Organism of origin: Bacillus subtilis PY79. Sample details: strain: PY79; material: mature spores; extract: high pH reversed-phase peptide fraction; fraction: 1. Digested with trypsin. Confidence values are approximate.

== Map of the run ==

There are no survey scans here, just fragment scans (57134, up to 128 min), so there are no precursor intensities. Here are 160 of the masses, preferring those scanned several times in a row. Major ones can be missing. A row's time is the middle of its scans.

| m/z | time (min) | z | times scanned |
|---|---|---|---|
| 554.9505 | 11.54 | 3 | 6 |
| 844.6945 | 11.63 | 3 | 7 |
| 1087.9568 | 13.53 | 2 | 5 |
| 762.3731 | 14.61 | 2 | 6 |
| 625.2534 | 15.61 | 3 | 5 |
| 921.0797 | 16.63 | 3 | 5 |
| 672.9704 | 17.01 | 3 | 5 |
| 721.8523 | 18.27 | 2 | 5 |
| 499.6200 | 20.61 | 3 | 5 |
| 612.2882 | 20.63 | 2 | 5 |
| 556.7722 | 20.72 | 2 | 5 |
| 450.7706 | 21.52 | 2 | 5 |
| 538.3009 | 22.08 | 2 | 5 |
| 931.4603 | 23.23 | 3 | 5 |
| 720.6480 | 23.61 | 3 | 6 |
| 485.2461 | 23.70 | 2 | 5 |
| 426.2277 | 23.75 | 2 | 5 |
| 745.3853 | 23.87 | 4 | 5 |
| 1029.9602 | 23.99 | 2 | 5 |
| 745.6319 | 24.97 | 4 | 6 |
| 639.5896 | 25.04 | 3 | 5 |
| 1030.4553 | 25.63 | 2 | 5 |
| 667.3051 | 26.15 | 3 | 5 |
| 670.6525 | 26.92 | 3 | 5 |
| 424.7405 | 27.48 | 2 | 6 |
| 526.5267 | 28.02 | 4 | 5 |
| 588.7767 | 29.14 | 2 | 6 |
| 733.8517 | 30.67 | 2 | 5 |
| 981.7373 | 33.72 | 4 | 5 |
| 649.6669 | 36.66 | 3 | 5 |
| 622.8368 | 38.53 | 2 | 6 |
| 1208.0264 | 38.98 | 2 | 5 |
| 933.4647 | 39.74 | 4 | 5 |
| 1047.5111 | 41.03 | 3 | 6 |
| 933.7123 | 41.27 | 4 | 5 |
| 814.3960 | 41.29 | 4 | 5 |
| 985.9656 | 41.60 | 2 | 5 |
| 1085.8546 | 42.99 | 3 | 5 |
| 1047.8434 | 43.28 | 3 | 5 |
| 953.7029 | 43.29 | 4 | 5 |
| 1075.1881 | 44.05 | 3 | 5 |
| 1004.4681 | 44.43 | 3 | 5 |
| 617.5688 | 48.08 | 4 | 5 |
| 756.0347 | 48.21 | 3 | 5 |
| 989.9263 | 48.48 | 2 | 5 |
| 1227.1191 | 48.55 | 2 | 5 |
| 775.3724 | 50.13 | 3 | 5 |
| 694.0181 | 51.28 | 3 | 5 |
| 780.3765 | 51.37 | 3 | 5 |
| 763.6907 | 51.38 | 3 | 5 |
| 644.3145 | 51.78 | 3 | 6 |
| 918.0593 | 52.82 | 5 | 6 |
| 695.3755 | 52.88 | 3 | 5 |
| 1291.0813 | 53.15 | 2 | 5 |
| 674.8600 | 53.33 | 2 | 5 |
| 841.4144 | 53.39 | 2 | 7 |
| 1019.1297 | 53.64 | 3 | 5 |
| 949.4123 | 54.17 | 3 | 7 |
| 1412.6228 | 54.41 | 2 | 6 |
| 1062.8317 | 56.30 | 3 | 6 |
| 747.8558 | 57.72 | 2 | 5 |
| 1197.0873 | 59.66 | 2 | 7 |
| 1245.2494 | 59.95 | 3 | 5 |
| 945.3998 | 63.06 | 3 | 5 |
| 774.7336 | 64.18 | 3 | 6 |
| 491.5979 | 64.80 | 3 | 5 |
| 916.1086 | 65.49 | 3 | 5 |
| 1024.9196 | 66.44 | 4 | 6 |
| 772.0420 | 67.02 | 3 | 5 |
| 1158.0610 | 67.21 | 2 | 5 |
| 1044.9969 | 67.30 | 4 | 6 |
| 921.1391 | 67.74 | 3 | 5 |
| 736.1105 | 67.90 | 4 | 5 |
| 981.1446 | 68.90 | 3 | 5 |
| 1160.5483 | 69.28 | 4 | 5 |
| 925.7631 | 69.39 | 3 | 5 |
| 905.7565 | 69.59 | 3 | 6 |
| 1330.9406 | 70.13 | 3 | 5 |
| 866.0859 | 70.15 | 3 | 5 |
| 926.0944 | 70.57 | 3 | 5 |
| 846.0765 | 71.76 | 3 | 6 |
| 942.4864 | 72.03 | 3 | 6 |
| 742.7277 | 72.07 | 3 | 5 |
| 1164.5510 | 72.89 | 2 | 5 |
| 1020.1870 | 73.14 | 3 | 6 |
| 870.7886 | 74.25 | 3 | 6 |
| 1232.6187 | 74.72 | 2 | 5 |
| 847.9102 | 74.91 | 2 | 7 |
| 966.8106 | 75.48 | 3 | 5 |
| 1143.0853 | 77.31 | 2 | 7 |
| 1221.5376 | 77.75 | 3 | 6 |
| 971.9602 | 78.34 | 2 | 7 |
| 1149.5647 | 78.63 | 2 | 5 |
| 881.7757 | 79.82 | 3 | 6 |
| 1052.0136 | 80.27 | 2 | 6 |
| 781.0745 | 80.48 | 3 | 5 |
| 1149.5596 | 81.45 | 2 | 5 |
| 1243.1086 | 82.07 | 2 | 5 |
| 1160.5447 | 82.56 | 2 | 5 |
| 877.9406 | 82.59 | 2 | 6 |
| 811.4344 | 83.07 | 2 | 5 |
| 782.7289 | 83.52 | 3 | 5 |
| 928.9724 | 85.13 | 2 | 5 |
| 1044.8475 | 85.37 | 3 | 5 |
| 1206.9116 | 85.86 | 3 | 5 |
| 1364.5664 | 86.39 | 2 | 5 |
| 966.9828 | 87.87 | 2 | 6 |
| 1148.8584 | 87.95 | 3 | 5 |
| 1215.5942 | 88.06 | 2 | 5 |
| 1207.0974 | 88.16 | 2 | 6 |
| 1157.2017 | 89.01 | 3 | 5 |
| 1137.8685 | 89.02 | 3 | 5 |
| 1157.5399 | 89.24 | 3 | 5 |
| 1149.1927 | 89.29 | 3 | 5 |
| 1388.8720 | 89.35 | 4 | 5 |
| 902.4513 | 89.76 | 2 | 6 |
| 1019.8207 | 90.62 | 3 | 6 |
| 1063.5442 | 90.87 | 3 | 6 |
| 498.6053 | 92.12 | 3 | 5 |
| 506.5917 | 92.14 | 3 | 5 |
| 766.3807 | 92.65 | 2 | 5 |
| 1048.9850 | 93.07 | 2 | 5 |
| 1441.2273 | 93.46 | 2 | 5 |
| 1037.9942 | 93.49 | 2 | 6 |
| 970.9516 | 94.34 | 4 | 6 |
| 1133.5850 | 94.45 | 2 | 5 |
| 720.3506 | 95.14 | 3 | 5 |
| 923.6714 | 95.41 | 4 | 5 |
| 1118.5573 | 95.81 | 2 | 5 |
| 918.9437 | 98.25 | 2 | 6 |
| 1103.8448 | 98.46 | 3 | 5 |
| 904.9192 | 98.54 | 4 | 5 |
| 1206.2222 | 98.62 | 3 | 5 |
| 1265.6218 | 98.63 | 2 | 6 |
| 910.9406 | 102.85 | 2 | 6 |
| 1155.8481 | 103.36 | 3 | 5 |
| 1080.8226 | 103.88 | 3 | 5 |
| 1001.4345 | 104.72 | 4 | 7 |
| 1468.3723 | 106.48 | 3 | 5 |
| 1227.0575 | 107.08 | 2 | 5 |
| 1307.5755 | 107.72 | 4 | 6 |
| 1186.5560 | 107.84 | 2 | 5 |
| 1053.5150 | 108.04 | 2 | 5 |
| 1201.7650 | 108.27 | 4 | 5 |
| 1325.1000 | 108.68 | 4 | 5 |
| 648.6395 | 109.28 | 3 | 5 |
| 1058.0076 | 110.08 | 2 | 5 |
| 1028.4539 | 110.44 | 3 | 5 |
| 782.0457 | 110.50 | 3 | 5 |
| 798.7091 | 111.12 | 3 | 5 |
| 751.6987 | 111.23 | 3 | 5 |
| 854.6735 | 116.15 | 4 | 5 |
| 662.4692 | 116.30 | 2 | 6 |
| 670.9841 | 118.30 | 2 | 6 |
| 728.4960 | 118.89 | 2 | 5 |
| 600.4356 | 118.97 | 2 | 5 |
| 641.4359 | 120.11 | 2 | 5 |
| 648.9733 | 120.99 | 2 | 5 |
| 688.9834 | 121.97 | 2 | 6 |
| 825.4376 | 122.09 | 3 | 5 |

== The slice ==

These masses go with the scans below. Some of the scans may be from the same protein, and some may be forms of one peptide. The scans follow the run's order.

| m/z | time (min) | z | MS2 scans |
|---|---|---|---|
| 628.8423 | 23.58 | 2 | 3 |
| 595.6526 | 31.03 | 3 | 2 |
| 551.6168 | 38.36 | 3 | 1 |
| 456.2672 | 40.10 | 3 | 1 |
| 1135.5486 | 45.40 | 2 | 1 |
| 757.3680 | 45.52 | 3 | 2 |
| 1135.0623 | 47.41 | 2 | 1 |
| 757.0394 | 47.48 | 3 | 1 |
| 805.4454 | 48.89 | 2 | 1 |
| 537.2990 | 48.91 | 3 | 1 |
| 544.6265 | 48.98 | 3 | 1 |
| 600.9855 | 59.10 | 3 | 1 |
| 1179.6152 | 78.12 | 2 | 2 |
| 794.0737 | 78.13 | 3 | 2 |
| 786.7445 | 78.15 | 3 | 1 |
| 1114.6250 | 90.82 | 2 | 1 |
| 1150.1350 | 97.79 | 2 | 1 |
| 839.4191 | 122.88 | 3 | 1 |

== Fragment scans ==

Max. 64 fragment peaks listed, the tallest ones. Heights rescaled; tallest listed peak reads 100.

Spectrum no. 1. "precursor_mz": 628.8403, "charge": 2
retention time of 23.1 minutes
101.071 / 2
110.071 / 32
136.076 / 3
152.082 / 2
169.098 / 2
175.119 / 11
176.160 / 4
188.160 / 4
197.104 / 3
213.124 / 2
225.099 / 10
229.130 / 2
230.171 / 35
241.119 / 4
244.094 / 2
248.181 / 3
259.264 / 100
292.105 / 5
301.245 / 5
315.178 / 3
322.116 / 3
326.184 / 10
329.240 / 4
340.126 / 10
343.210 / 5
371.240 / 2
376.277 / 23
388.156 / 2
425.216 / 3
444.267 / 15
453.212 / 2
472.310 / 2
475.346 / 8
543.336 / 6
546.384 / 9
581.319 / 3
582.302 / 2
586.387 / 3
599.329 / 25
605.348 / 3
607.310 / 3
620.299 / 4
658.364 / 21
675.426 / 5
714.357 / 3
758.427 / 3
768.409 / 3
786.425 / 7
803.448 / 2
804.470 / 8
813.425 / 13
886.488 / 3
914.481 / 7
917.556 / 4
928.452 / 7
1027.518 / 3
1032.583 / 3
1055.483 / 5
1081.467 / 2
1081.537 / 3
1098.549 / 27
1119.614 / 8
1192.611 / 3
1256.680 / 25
Peak identities: immonium Q at 101.071, y1 at 175.119, y2-NH3 at 229.130, tag ion at 230.171, a1 at 301.245, y3-NH3 at 326.184, b1 at 329.240, y3 at 343.210, int(QQPA) at 425.216, b2 at 444.267, b3 at 543.336, y5-NH3 at 582.302, y5 at 599.329, b4 at 658.364, y6 at 714.357, a5 at 758.427, b5-H2O at 768.409, b5 at 786.425, y7 at 813.425, a6 at 886.488, b6 at 914.481, y8 at 928.452, precursor at 1256.680
Candidate: [+229.1629]-VDVDQQPAR
Confidence: 0.99
From: Pyruvate carboxylase (pyc, Q9KWU4)

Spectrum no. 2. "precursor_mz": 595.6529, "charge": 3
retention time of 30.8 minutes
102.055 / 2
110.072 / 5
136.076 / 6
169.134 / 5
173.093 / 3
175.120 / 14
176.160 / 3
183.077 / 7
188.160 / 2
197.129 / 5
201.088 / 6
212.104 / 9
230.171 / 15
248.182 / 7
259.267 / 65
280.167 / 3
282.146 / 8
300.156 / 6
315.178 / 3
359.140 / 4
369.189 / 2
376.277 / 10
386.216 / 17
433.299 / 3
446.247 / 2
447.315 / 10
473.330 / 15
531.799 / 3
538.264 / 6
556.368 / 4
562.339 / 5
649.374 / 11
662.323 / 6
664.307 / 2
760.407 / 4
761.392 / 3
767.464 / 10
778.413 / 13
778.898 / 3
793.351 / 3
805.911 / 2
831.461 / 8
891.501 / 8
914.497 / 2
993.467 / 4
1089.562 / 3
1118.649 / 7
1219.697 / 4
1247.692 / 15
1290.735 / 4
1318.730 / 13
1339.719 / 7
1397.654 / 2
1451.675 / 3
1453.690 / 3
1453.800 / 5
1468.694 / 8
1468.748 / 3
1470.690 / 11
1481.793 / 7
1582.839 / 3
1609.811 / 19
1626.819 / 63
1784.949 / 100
Peak identities: immonium E at 102.055, immonium Y at 136.076, y1 at 175.120, tag ion at 230.171, b2 at 446.247, y4 at 538.264, b4 at 662.323, b5 at 761.392, b6 at 1118.649, a7 at 1219.697, b7 at 1247.692, a8 at 1290.735, b8 at 1318.730, y9 at 1339.719, a9 at 1453.800, y10 at 1468.748, b9 at 1481.793, precursor at 1784.949
Candidate: [+229.1629]-SESEVK[+229.1629]EAYER
Confidence: 0.90
From: Pyruvate carboxylase (pyc, Q9KWU4)

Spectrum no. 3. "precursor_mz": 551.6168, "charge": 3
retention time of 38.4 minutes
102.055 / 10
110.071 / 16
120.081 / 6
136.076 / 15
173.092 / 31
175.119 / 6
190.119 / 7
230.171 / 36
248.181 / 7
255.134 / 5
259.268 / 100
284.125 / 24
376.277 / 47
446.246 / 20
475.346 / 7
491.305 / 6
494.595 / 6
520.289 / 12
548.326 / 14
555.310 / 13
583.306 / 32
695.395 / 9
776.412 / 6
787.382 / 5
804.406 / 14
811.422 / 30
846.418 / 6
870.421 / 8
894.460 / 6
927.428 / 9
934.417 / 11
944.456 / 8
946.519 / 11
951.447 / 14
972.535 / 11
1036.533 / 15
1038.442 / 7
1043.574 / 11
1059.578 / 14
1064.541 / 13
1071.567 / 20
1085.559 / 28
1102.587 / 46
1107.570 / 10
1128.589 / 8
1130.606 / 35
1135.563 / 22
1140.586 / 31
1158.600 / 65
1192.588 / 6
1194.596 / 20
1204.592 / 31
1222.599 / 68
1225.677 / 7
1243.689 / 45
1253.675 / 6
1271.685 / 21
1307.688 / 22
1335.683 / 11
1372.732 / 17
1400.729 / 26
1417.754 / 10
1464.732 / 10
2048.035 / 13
Peak identities: immonium E at 102.055, immonium H at 110.071, immonium F at 120.081, tag ion at 230.171, y1 at 376.277, b2 at 446.246, y2 at 491.305, y3 at 548.326, a3 at 555.310, b3 at 583.306, y4 at 695.395, b5 at 811.422, b6-CH4SO at 894.460
Candidate: [+229.1629]-SEHLDM[+15.9949]FGDK[+229.1629]
Confidence: 0.99
From: Pyruvate carboxylase (pyc, Q9KWU4)

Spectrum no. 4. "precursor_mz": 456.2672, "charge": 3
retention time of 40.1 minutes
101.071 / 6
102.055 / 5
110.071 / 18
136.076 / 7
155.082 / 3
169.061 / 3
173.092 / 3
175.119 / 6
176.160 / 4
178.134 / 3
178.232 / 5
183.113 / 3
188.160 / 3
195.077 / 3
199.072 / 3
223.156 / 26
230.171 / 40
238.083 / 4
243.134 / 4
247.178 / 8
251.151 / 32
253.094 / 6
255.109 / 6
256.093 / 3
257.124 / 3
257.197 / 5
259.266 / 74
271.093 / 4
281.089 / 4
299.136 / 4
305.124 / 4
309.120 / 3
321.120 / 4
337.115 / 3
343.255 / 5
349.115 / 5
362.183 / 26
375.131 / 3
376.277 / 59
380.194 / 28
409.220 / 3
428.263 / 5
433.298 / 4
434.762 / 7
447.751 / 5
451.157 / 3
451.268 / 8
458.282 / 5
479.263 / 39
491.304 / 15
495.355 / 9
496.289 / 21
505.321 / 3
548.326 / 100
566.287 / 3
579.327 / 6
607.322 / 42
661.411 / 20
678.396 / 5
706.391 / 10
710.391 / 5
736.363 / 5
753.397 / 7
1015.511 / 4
Peak identities: immonium Q at 101.071, immonium E at 102.055, immonium H at 110.071, a2 at 223.156, tag ion at 230.171, int(IE) at 243.134, b2 at 251.151, b3-H2O at 362.183, y1 at 376.277, b3 at 380.194, a4 at 451.268, b4 at 479.263, y2 at 491.304, y3 at 548.326, a5 at 579.327, b5 at 607.322, y4 at 661.411, a6 at 678.396, b6 at 706.391
Candidate: HIEVQVIGDK[+229.1629]
Confidence: 0.99
From: Pyruvate carboxylase (pyc, Q9KWU4)

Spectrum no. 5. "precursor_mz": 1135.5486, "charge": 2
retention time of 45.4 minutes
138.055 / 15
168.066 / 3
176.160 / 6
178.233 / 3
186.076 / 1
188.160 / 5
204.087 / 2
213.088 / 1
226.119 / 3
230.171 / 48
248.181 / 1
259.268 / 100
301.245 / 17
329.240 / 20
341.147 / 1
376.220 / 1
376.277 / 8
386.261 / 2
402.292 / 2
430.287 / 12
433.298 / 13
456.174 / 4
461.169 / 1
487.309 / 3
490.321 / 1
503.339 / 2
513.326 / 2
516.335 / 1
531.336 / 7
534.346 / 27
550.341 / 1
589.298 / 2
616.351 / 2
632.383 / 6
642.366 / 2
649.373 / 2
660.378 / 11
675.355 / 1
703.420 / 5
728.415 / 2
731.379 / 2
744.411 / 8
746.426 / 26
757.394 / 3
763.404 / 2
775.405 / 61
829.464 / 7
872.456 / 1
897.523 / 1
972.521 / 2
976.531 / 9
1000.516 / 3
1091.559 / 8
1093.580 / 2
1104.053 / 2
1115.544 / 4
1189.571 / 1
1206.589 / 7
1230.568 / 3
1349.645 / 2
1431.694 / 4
Peak identities: int(DP) at 213.088, int(PQ) at 226.119, tag ion at 230.171, a1 at 301.245, b1 at 329.240, int(DPQ) at 341.147, y1 at 376.277, a2 at 402.292, b2 at 430.287, y2 at 433.298, int(DPQN[+0.9840]) at 456.174, int(M[+15.9949]PDT) at 461.169, a3 at 503.339, b3-H2O at 513.326, y3-H2O at 516.335, b3 at 531.336, y3 at 534.346, a4 at 632.383, b4-H2O at 642.366, y4 at 649.373, b4 at 660.378, y5-H2O at 728.415, y5 at 746.426, b5-H2O at 757.394, b5 at 775.405, y6-CH4SO at 829.464, b6 at 872.456, a7 at 972.521, y7-CH4SO at 976.531, b7 at 1000.516, y8-CH4SO at 1091.559, b8 at 1115.544, y9-CH4SO at 1206.589, b9 at 1230.568, y11-CH4SO at 1431.694
Candidate: [+229.1629]-VTTEDPQN[+0.9840]DFM[+15.9949]PDTGK[+229.1629]
Confidence: 0.90
From: Pyruvate carboxylase (pyc, Q9KWU4)

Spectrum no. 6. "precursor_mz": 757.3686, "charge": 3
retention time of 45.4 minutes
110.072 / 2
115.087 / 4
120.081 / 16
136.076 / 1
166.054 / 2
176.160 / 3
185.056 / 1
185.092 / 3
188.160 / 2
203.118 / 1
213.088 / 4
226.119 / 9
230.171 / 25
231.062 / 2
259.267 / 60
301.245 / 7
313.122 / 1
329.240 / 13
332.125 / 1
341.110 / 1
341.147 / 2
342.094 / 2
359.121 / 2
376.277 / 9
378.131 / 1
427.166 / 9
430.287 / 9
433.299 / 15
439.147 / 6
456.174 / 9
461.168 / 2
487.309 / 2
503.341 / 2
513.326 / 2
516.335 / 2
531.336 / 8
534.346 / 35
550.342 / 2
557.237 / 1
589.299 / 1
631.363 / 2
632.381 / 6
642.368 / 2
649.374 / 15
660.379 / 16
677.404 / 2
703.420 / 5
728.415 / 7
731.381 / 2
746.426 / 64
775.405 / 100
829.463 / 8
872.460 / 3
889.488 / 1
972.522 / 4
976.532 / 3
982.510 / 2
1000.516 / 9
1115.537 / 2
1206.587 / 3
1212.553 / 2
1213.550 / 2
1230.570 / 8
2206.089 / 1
Same neutral mass as scan 5, at another charge and at about the same time. The peaks in common include that scan's b7, b8, b9, y1, y2, y3, y4 and y5.
Peak identities: immonium F at 120.081, int(DP-CO) at 185.092, int(DP) at 213.088, int(PQ) at 226.119, tag ion at 230.171, int(N[+0.9840]D) at 231.062, a1 at 301.245, b1 at 329.240, int(DPQ) at 341.147, int(QN[+0.9840]D) at 359.121, y1 at 376.277, int(N[+0.9840]DF) at 378.131, b2 at 430.287, y2 at 433.299, int(DPQN[+0.9840]) at 456.174, int(M[+15.9949]PDT) at 461.168, a3 at 503.341, b3-H2O at 513.326, y3-H2O at 516.335, b3 at 531.336, y3 at 534.346, y4-H2O at 631.363, a4 at 632.381, b4-H2O at 642.368, y4 at 649.374, b4 at 660.379, y5-H2O at 728.415, y5 at 746.426, b5 at 775.405, y6-CH4SO at 829.463, b6 at 872.460, a7 at 972.522, y7-CH4SO at 976.532, b7-H2O at 982.510, b7 at 1000.516, b8 at 1115.537, y9-CH4SO at 1206.587, b9-H2O at 1212.553, b9-NH3 at 1213.550, b9 at 1230.570
Candidate: [+229.1629]-VTTEDPQN[+0.9840]DFM[+15.9949]PDTGK[+229.1629]
Confidence: 0.98
From: Pyruvate carboxylase (pyc, Q9KWU4)

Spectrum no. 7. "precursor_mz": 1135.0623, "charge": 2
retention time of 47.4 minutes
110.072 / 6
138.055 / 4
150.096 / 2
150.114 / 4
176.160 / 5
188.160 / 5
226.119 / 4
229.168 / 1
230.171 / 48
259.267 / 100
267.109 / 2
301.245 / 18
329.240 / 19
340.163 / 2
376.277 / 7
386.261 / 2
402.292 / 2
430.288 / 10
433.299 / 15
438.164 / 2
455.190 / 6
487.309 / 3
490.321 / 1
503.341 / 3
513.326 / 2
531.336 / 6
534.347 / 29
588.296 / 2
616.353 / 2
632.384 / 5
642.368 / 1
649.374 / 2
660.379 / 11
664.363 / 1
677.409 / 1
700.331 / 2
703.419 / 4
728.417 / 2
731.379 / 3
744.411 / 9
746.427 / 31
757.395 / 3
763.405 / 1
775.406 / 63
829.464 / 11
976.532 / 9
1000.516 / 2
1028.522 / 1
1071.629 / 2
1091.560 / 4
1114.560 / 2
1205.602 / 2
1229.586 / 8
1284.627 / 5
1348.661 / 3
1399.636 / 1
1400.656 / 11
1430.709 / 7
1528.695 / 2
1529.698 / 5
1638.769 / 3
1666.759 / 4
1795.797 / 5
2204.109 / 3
Compared with scan 5, this peptide measures about 0.97 Da lighter. The peaks in common include that scan's b4, b5, b7, y1, y2, y3, y4 and y5. Moved by the same mass: scan 5's b8 to 1114.560, b9 to 1229.586.
Peak identities: int(PQ) at 226.119, tag ion at 230.171, a1 at 301.245, b1 at 329.240, int(PQN) at 340.163, y1 at 376.277, a2 at 402.292, b2 at 430.288, y2 at 433.299, int(DPQN) at 455.190, a3 at 503.341, b3-H2O at 513.326, b3 at 531.336, y3 at 534.347, a4 at 632.384, b4-H2O at 642.368, y4 at 649.374, b4 at 660.379, y5-H2O at 728.417, y5 at 746.427, b5-H2O at 757.395, b5 at 775.406, y6-CH4SO at 829.464, y7-CH4SO at 976.532, b7 at 1000.516, y8-CH4SO at 1091.560, b8 at 1114.560, y9-CH4SO at 1205.602, b9 at 1229.586, y11-CH4SO at 1430.709
Candidate: [+229.1629]-VTTEDPQNDFM[+15.9949]PDTGK[+229.1629]
Confidence: 0.90
From: Pyruvate carboxylase (pyc, Q9KWU4)

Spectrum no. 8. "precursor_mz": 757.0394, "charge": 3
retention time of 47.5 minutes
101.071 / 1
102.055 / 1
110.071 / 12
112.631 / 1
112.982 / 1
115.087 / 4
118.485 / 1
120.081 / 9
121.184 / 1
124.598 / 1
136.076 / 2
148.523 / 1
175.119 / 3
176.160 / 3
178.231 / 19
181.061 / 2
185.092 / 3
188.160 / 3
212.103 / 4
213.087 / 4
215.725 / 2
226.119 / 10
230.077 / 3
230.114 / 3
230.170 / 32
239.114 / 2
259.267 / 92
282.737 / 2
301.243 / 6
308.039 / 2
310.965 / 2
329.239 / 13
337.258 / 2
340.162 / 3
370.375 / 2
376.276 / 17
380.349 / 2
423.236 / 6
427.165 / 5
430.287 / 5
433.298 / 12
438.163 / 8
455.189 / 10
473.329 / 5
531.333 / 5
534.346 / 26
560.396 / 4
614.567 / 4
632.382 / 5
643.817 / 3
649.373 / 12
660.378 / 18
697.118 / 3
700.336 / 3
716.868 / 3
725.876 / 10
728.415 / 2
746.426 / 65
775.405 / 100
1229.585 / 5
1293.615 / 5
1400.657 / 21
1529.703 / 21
Same neutral mass as scan 7, at another charge and at about the same time. The peaks in common include that scan's b4, b5, b9, y1, y2, y3, y4 and y5.
Peak identities: immonium Q at 101.071, immonium E at 102.055, immonium F at 120.081, int(DP-CO) at 185.092, int(DP) at 213.087, int(PQ) at 226.119, int(ND) at 230.077, tag ion at 230.170, a1 at 301.243, b1 at 329.239, int(PQN) at 340.162, y1 at 376.276, b2 at 430.287, y2 at 433.298, int(DPQN) at 455.189, b3 at 531.333, y3 at 534.346, a4 at 632.382, y4 at 649.373, b4 at 660.378, y5-H2O at 728.415, y5 at 746.426, b5 at 775.405, b9 at 1229.585
Candidate: [+229.1629]-VTTEDPQNDFM[+15.9949]PDTGK[+229.1629]
Confidence: 0.99
From: Pyruvate carboxylase (pyc, Q9KWU4)

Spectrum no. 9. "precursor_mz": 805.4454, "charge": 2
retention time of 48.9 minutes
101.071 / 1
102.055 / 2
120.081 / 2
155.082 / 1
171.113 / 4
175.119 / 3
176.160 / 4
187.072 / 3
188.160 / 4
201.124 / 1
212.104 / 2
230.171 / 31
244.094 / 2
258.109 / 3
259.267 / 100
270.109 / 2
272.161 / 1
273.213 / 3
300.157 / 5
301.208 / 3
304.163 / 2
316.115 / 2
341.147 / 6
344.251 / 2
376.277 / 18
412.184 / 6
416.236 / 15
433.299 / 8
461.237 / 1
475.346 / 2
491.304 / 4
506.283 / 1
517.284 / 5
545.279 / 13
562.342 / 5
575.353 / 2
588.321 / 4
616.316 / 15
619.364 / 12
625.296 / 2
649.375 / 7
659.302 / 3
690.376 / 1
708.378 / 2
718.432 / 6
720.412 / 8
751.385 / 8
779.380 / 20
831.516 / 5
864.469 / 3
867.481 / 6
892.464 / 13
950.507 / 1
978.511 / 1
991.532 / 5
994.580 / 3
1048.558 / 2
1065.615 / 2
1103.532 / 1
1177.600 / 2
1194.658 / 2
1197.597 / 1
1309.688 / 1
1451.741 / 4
Peak identities: immonium E at 102.055, tag ion at 230.171, int(GEG) at 244.094, a1 at 273.213, b1 at 301.208, int(DEA) at 316.115, y1 at 376.277, b2 at 416.236, y2 at 433.299, a3 at 517.284, b3 at 545.279, y3 at 562.342, a4 at 588.321, b4 at 616.316, y4 at 619.364, y5 at 718.432, a5 at 751.385, b5 at 779.380, y6 at 831.516, a6 at 864.469, b6 at 892.464, b7 at 991.532, y7 at 994.580, b8 at 1048.558, y8 at 1065.615, b9 at 1177.600, y9 at 1194.658, y10 at 1309.688
Candidate: [+229.1629]-ADEAYLVGEGK[+229.1629]
Confidence: 0.99
From: Pyruvate carboxylase (pyc, Q9KWU4)

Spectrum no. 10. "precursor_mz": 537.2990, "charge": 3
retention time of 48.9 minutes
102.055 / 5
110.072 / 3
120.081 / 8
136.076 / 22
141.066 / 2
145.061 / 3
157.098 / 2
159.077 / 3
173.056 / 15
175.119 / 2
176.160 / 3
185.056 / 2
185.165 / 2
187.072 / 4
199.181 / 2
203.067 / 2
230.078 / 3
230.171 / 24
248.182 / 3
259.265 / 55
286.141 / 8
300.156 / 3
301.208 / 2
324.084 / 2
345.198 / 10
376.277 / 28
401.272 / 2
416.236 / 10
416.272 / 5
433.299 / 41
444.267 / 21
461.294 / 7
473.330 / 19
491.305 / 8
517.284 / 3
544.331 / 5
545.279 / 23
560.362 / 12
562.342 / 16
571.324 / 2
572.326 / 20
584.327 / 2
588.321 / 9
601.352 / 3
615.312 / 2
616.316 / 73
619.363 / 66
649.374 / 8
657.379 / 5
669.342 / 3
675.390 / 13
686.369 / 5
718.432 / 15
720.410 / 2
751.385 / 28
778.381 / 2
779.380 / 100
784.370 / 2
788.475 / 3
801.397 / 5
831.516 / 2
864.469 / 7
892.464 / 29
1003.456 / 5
The same neutral mass as scan 9, in a different charge state and at about the same time. The peaks in common include scan 9's b5, b6, y1, y2, y3, y4, y5 and y6.
Peak identities: immonium E at 102.055, immonium Y at 136.076, int(VG) at 157.098, int(GE-CO) at 159.077, int(GE) at 187.072, tag ion at 230.171, int(VGE) at 286.141, b1 at 301.208, y1 at 376.277, b2 at 416.236, y2-NH3 at 416.272, y2 at 433.299, a3 at 517.284, y3-H2O at 544.331, b3 at 545.279, y3 at 562.342, a4 at 588.321, y4-H2O at 601.352, b4 at 616.316, y4 at 619.363, y5 at 718.432, a5 at 751.385, b5 at 779.380, y6 at 831.516, a6 at 864.469, b6 at 892.464
Candidate: [+229.1629]-ADEAYLVGEGK[+229.1629]
Confidence: 0.99
From: Pyruvate carboxylase (pyc, Q9KWU4)

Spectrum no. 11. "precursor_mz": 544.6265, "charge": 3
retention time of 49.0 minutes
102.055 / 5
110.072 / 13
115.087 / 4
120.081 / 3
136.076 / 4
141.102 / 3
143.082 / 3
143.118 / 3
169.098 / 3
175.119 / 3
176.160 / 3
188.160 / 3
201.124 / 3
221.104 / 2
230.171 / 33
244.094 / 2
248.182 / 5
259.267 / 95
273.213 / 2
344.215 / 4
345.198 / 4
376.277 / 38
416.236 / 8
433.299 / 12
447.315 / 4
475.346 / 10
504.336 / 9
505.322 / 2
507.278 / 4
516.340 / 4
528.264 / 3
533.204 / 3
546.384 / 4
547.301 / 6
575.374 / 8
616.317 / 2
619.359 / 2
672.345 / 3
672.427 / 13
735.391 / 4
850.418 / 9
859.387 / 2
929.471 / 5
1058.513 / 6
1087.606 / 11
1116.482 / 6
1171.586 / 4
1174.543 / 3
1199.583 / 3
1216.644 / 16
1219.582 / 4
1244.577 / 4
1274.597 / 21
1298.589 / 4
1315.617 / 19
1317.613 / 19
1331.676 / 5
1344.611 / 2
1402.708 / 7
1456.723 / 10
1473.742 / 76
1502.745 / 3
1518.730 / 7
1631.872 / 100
Peak identities: immonium E at 102.055, immonium Y at 136.076, tag ion at 230.171, a1 at 273.213, y1 at 376.277, b2 at 416.236, y2 at 433.299, b4 at 616.317, y8 at 1087.606, a9 at 1171.586, b9 at 1199.583, y9 at 1216.644, y10 at 1331.676, precursor at 1631.872
Candidate: [+229.1629]-ADEAYLVGEGK[+229.1629] + a sodium ion in place of a proton (+21.982 Da) (site open)
Confidence: 0.35
Other contenders: something unlisted (0.65)
From: Pyruvate carboxylase (pyc, Q9KWU4), if the peptide is right

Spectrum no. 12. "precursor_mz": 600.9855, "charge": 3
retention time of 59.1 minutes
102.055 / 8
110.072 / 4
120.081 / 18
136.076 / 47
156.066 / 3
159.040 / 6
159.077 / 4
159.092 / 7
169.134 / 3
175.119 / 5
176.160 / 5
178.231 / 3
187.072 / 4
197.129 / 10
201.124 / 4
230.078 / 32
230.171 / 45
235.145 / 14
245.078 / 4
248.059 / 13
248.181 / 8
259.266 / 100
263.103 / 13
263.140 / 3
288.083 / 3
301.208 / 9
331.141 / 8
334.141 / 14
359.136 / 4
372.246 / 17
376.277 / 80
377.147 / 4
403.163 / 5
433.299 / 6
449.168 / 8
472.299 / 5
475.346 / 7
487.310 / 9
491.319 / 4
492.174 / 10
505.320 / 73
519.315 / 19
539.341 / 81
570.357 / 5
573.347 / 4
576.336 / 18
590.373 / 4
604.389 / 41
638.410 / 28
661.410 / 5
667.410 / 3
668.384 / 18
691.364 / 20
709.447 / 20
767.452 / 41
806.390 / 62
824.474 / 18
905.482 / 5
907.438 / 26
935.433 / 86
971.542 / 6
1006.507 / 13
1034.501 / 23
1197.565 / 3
Peak identities: immonium E at 102.055, immonium F at 120.081, immonium Y at 136.076, tag ion at 230.171, int(VY-CO) at 235.145, int(DE) at 245.078, int(VY) at 263.140, int(GN[+0.9840]D) at 288.083, b1 at 301.208, b2 at 372.246, y1 at 376.277, y2-H2O at 487.310, a3 at 491.319, y2 at 505.320, b3 at 519.315, b4 at 576.336, y3 at 604.389, b5 at 691.364, y4 at 767.452, b6 at 806.390, a7 at 907.438, b7 at 935.433, a8 at 1006.507, b8 at 1034.501, b9 at 1197.565
Candidate: [+229.1629]-AAFGN[+0.9840]DEVYVEK[+229.1629]
Confidence: 0.99
From: Pyruvate carboxylase (pyc, Q9KWU4)

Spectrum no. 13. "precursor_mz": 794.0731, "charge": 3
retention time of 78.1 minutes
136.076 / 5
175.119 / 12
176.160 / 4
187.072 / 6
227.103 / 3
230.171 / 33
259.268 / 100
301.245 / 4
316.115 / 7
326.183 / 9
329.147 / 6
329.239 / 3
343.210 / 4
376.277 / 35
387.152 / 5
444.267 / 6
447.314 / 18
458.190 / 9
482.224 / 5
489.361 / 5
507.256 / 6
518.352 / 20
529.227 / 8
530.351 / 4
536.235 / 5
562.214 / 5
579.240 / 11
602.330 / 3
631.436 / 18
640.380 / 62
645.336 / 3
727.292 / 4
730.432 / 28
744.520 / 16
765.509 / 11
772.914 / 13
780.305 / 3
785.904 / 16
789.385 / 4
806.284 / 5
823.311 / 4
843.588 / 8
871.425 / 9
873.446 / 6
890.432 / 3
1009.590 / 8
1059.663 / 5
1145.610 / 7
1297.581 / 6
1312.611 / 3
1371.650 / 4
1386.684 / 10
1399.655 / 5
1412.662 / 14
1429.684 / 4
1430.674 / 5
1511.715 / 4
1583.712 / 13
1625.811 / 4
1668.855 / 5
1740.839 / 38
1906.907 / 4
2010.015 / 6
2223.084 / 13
Peak identities: y1 at 175.119, tag ion at 230.171, a1 at 301.245, y3-NH3 at 326.183, b1 at 329.239, y3 at 343.210, b2 at 444.267, y6 at 640.380, b5 at 789.385, b6 at 890.432, b10 at 1312.611, a11 at 1371.650, b11 at 1399.655, b13 at 1625.811, b14 at 1740.839, b16-H2O at 1906.907
Candidate: [+229.1629]-VDESETVTAESILDPSLPAR + a sodium ion in place of a proton (+21.982 Da) (site open)
Confidence: 0.45
Other contenders: [+229.1629]-VDESETVTAESLLDPSLPAR and a sodium ion in place of a proton (+21.982 Da), position not fixed by the fragments (0.45)
The I/L forms fit the peaks equally well.
From: Spore crust protein CgeA (cgeA, P42089)

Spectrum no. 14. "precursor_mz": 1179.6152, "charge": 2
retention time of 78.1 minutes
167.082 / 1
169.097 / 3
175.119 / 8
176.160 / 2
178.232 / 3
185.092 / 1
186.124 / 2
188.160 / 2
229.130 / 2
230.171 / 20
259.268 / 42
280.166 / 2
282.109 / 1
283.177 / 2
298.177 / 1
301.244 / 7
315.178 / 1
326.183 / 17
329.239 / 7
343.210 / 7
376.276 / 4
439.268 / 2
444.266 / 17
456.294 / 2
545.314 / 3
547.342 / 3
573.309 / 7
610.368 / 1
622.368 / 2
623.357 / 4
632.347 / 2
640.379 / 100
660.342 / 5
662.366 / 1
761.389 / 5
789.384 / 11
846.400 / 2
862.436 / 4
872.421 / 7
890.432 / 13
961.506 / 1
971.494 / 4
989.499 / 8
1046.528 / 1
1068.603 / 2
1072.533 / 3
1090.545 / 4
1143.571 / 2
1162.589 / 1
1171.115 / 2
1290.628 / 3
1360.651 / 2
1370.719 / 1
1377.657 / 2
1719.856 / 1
Peak identities: int(PS-H2O) at 167.082, int(PA) at 169.097, y1 at 175.119, int(PS) at 185.092, y2-NH3 at 229.130, tag ion at 230.171, int(PSL-H2O) at 280.166, int(PSL) at 298.177, a1 at 301.244, y3-NH3 at 326.183, b1 at 329.239, y3 at 343.210, y4-NH3 at 439.268, b2 at 444.266, y4 at 456.294, a3 at 545.314, b3 at 573.309, y6-H2O at 622.368, y6-NH3 at 623.357, a4 at 632.347, y6 at 640.379, b4 at 660.342, a5 at 761.389, b5 at 789.384, a6 at 862.436, b6-H2O at 872.421, b6 at 890.432, a7 at 961.506, b7-H2O at 971.494, b7 at 989.499, y10 at 1068.603, b8-H2O at 1072.533, b8 at 1090.545, b9-H2O at 1143.571, precursor-NH3++ at 1171.115, b10 at 1290.628, b11 at 1377.657
Candidate: [+229.1629]-VDESETVTAESILDPSLPAR
Confidence: 0.50
Other contenders: [+229.1629]-VDESETVTAESLLDPSLPAR (0.50)
The I/L forms fit the peaks equally well.
From: Spore crust protein CgeA (cgeA, P42089)

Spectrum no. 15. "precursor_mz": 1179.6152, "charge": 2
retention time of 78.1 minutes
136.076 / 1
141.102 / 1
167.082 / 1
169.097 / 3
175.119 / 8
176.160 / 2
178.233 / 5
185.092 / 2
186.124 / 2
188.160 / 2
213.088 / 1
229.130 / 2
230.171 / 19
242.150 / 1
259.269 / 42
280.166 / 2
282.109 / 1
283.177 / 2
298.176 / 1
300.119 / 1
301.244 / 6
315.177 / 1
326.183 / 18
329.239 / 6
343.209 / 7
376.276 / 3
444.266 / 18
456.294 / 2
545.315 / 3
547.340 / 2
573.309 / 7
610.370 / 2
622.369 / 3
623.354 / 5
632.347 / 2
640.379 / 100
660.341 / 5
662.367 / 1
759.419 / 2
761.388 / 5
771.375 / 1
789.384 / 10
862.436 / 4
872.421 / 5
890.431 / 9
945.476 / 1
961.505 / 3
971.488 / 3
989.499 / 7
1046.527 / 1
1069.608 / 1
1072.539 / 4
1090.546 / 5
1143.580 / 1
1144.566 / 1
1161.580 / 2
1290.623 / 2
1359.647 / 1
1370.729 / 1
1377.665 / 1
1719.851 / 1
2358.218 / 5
Peak identities: int(PA-CO) at 141.102, int(PS-H2O) at 167.082, int(PA) at 169.097, y1 at 175.119, int(PS) at 185.092, int(DP) at 213.088, y2-NH3 at 229.130, tag ion at 230.171, int(PSL-H2O) at 280.166, int(DPS-H2O) at 282.109, int(PSL) at 298.176, int(DPS) at 300.119, a1 at 301.244, y3-NH3 at 326.183, b1 at 329.239, y3 at 343.209, b2 at 444.266, y4 at 456.294, a3 at 545.315, b3 at 573.309, y6-H2O at 622.369, y6-NH3 at 623.354, a4 at 632.347, y6 at 640.379, b4 at 660.341, a5 at 761.388, b5-H2O at 771.375, b5 at 789.384, a6 at 862.436, b6-H2O at 872.421, b6 at 890.431, a7 at 961.505, b7-H2O at 971.488, b7 at 989.499, b8-H2O at 1072.539, b8 at 1090.546, b9-H2O at 1143.580, b9 at 1161.580, b10 at 1290.623, b11-H2O at 1359.647, b11 at 1377.665, precursor at 2358.218
Candidate: [+229.1629]-VDESETVTAESILDPSLPAR
Confidence: 0.50
Other contenders: [+229.1629]-VDESETVTAESLLDPSLPAR (0.50)
The I/L forms fit the peaks equally well.
From: Spore crust protein CgeA (cgeA, P42089)

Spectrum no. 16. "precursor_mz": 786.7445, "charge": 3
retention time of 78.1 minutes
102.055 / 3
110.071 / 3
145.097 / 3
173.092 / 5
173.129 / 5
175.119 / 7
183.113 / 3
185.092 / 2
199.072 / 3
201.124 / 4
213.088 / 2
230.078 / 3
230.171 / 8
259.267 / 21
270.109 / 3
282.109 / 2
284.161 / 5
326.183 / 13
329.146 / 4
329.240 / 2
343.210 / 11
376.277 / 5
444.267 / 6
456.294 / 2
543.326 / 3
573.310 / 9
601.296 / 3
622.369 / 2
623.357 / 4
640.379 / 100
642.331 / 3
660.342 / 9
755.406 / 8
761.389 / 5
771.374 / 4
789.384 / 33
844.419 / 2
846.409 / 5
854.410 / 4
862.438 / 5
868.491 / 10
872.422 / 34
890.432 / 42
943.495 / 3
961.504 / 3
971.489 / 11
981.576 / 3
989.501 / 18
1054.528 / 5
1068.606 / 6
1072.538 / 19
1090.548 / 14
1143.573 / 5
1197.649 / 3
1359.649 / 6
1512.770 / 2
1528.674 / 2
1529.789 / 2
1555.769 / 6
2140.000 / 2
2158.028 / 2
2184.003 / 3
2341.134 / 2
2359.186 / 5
Peak identities: immonium E at 102.055, int(TA-CO) at 145.097, int(TA) at 173.092, int(TV-CO) at 173.129, y1 at 175.119, int(TV-H2O) at 183.113, int(PS) at 185.092, int(TV) at 201.124, int(DP) at 213.088, tag ion at 230.171, y3-NH3 at 326.183, b1 at 329.240, y3 at 343.210, b2 at 444.267, y4 at 456.294, y5 at 543.326, b3 at 573.310, y6-H2O at 622.369, y6-NH3 at 623.357, y6 at 640.379, b4-H2O at 642.331, b4 at 660.342, y7 at 755.406, a5 at 761.389, b5-H2O at 771.374, b5 at 789.384, a6 at 862.438, y8 at 868.491, b6-H2O at 872.422, b6 at 890.432, a7 at 961.504, b7-H2O at 971.489, y9 at 981.576, b7 at 989.501, y10 at 1068.606, b8-H2O at 1072.538, b8 at 1090.548, b9-H2O at 1143.573, y11 at 1197.649, b11-H2O at 1359.649
Candidate: [+229.1629]-VDESETVTAESILDPSLPAR
Confidence: 0.50
Other contenders: [+229.1629]-VDESETVTAESLLDPSLPAR (0.50)
The I/L forms fit the peaks equally well.
From: Spore crust protein CgeA (cgeA, P42089)

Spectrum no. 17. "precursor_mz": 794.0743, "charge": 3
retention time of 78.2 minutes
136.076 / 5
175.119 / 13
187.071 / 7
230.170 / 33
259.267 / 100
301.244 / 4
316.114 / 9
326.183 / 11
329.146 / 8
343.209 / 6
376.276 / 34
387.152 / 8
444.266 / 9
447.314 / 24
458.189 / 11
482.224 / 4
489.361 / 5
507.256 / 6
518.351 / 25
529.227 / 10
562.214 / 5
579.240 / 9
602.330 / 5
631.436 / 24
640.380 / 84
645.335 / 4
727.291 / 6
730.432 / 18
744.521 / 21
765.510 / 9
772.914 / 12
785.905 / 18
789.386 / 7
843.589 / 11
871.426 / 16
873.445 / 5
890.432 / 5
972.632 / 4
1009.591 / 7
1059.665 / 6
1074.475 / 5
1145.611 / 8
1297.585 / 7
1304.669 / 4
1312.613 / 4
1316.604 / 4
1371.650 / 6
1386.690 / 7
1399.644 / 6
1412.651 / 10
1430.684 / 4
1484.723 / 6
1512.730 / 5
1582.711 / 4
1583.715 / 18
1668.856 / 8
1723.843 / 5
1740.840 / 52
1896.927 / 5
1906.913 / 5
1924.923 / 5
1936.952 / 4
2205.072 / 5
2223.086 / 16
Peak identities: y1 at 175.119, tag ion at 230.170, a1 at 301.244, y3-NH3 at 326.183, y3 at 343.209, b2 at 444.266, y6 at 640.380, b5 at 789.386, b6 at 890.432, b10 at 1312.613, a11 at 1371.650, b11 at 1399.644, b12 at 1512.730, b14 at 1740.840, a16 at 1896.927, b16-H2O at 1906.913, b16 at 1924.923, y18 at 1936.952
Candidate: [+229.1629]-VDESETVTAESILDPSLPAR with a sodium ion in place of a proton (+21.982 Da); the site is not settled
Confidence: 0.45
Other contenders: [+229.1629]-VDESETVTAESLLDPSLPAR and a sodium ion in place of a proton (+21.982 Da), position not fixed by the fragments (0.45)
The I/L forms fit the peaks equally well.
From: Spore crust protein CgeA (cgeA, P42089)

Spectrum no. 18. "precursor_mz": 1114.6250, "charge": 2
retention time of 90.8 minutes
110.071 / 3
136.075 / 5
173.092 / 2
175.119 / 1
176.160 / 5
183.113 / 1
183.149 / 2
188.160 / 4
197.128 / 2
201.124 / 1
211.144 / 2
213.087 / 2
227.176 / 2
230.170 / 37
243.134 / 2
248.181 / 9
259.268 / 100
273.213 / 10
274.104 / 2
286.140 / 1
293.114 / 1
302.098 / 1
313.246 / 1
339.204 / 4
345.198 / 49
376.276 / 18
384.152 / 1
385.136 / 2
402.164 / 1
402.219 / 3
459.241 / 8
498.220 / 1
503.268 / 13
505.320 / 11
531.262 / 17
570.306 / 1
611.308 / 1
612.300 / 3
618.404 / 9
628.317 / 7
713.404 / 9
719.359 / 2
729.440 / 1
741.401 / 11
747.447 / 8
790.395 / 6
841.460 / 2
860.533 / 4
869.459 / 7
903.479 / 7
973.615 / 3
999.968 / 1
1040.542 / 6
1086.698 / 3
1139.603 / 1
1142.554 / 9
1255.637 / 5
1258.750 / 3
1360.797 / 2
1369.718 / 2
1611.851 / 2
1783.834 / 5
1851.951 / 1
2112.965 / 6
Peak identities: int(PI-CO) at 183.149, int(PI) at 211.144, int(LL) at 227.176, tag ion at 230.170, int(LE) at 243.134, int(TGD) at 274.104, int(GDL) at 286.140, int(PIQ) at 339.204, b1 at 345.198, y1 at 376.276, int(QTGD) at 402.164, b2 at 402.219, a3 at 503.268, y2 at 505.320, b3 at 531.262, int(PIQTGD) at 612.300, y3 at 618.404, b4 at 628.317, a5 at 713.404, y4-H2O at 729.440, b5 at 741.401, y4 at 747.447, a6 at 841.460, y5 at 860.533, b6 at 869.459, y6 at 973.615, y7 at 1086.698, b9 at 1142.554, b10 at 1255.637, y9 at 1258.750
Candidate: [+229.1629]-N[+0.9840]GEPIQTGDLLLEIEK[+229.1629]
Confidence: 0.99
From: Pyruvate carboxylase (pyc, Q9KWU4)

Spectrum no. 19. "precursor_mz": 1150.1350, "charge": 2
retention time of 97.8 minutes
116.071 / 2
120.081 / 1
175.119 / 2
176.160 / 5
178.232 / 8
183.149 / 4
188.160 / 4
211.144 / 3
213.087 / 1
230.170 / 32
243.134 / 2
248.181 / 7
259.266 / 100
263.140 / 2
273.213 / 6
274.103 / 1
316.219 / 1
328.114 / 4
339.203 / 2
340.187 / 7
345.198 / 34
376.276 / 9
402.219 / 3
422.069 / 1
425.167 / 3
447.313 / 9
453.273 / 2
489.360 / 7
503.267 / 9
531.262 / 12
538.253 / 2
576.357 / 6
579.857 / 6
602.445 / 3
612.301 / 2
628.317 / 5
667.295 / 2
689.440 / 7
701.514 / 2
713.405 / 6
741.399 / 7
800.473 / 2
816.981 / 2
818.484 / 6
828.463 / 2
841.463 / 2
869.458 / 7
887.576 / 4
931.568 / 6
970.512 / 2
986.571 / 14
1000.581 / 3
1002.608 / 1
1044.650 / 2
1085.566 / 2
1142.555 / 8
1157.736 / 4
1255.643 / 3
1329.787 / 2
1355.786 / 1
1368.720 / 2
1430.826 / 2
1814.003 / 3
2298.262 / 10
Compared with scan 18, the neutral mass is about 71.02 Da heavier. Shared peaks include scan 18's b1, b2, b3, b4, b5, b6, b9 and b10. Shifted by that mass: that scan's y3 to 689.440 (y4 here), y4 to 818.484 (y5 here), y5 to 931.568 (y6 here), y6 to 1044.650 (y7 here), y7 to 1157.736 (y8 here).
Peak identities: tag ion at 230.170, int(TGD) at 274.103, int(PIQ) at 339.203, int(EPI) at 340.187, b1 at 345.198, b2 at 402.219, y2 at 447.313, a3 at 503.267, b3 at 531.262, y3 at 576.357, int(PIQTGD) at 612.301, b4 at 628.317, y4 at 689.440, a5 at 713.405, b5 at 741.399, y5-H2O at 800.473, y5 at 818.484, a6 at 841.463, b6 at 869.458, y6 at 931.568, b7 at 970.512, y7 at 1044.650, b9 at 1142.555, y8 at 1157.736, b10 at 1255.643, y10 at 1329.787, b11 at 1368.720, y11 at 1430.826
Candidate: [+229.1629]-N[+0.9840]GEPIQTGDLLLEIEK[+229.1629]A
Confidence: 0.90
From: Pyruvate carboxylase (pyc, Q9KWU4)

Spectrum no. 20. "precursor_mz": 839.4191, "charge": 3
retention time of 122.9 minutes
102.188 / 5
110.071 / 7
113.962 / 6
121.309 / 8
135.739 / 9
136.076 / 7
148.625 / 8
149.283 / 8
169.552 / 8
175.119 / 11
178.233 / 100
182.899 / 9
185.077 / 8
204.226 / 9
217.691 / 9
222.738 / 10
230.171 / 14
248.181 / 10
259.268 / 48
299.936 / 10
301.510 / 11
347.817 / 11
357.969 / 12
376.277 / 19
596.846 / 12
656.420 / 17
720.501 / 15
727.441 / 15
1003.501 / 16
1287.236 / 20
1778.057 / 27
Peak identities: nothing assigned
Candidate: unknown

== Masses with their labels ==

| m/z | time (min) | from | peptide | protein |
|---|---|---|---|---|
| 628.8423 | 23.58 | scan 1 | [+229.1629]-VDVDQQPAR | pyc |
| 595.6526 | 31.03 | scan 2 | [+229.1629]-SESEVK[+229.1629]EAYER | pyc |
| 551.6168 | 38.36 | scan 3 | [+229.1629]-SEHLDM[+15.9949]FGDK[+229.1629] | pyc |
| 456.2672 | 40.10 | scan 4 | HIEVQVIGDK[+229.1629] | pyc |
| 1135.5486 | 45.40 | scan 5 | [+229.1629]-VTTEDPQN[+0.9840]DFM[+15.9949]PDTGK[+229.1629] | pyc |
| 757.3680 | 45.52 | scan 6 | [+229.1629]-VTTEDPQN[+0.9840]DFM[+15.9949]PDTGK[+229.1629] | pyc |
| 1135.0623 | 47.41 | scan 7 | [+229.1629]-VTTEDPQNDFM[+15.9949]PDTGK[+229.1629] | pyc |
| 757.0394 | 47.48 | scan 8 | [+229.1629]-VTTEDPQNDFM[+15.9949]PDTGK[+229.1629] | pyc |
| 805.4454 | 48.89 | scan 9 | [+229.1629]-ADEAYLVGEGK[+229.1629] | pyc |
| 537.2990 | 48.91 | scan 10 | [+229.1629]-ADEAYLVGEGK[+229.1629] | pyc |
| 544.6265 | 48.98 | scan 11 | [+229.1629]-ADEAYLVGEGK[+229.1629] + a sodium ion in place of a proton (+21.982 Da) (site open) (only a guess) | pyc, if the peptide is right |
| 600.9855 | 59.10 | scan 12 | [+229.1629]-AAFGN[+0.9840]DEVYVEK[+229.1629] | pyc |
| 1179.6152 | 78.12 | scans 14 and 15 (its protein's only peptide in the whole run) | [+229.1629]-VDESETVTAESILDPSLPAR (I or L uncertain) | cgeA (rests on one peptide) |
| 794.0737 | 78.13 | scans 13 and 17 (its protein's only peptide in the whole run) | [+229.1629]-VDESETVTAESILDPSLPAR with a sodium ion in place of a proton (+21.982 Da); the site is not settled (I or L uncertain) | cgeA (rests on one peptide) |
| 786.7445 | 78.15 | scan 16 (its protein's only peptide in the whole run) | [+229.1629]-VDESETVTAESILDPSLPAR (I or L uncertain) | cgeA (rests on one peptide) |
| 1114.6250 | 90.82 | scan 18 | [+229.1629]-N[+0.9840]GEPIQTGDLLLEIEK[+229.1629] | pyc |
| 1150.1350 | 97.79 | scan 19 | [+229.1629]-N[+0.9840]GEPIQTGDLLLEIEK[+229.1629]A | pyc |
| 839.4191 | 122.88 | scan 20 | unknown | - |

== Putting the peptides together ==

- Scans 1, 2, 3, 4, 5, 6, 7, 8, 9, 10, 12, 18 and 19: 9 peptides of Pyruvate carboxylase (pyc, Q9KWU4). These scans cover residues 49-59, 112-121, 178-188, 195-206, 213-222, 349-364, 502-510 and 1132-1148 of its 1148 residues. Scan 11 may belong here too.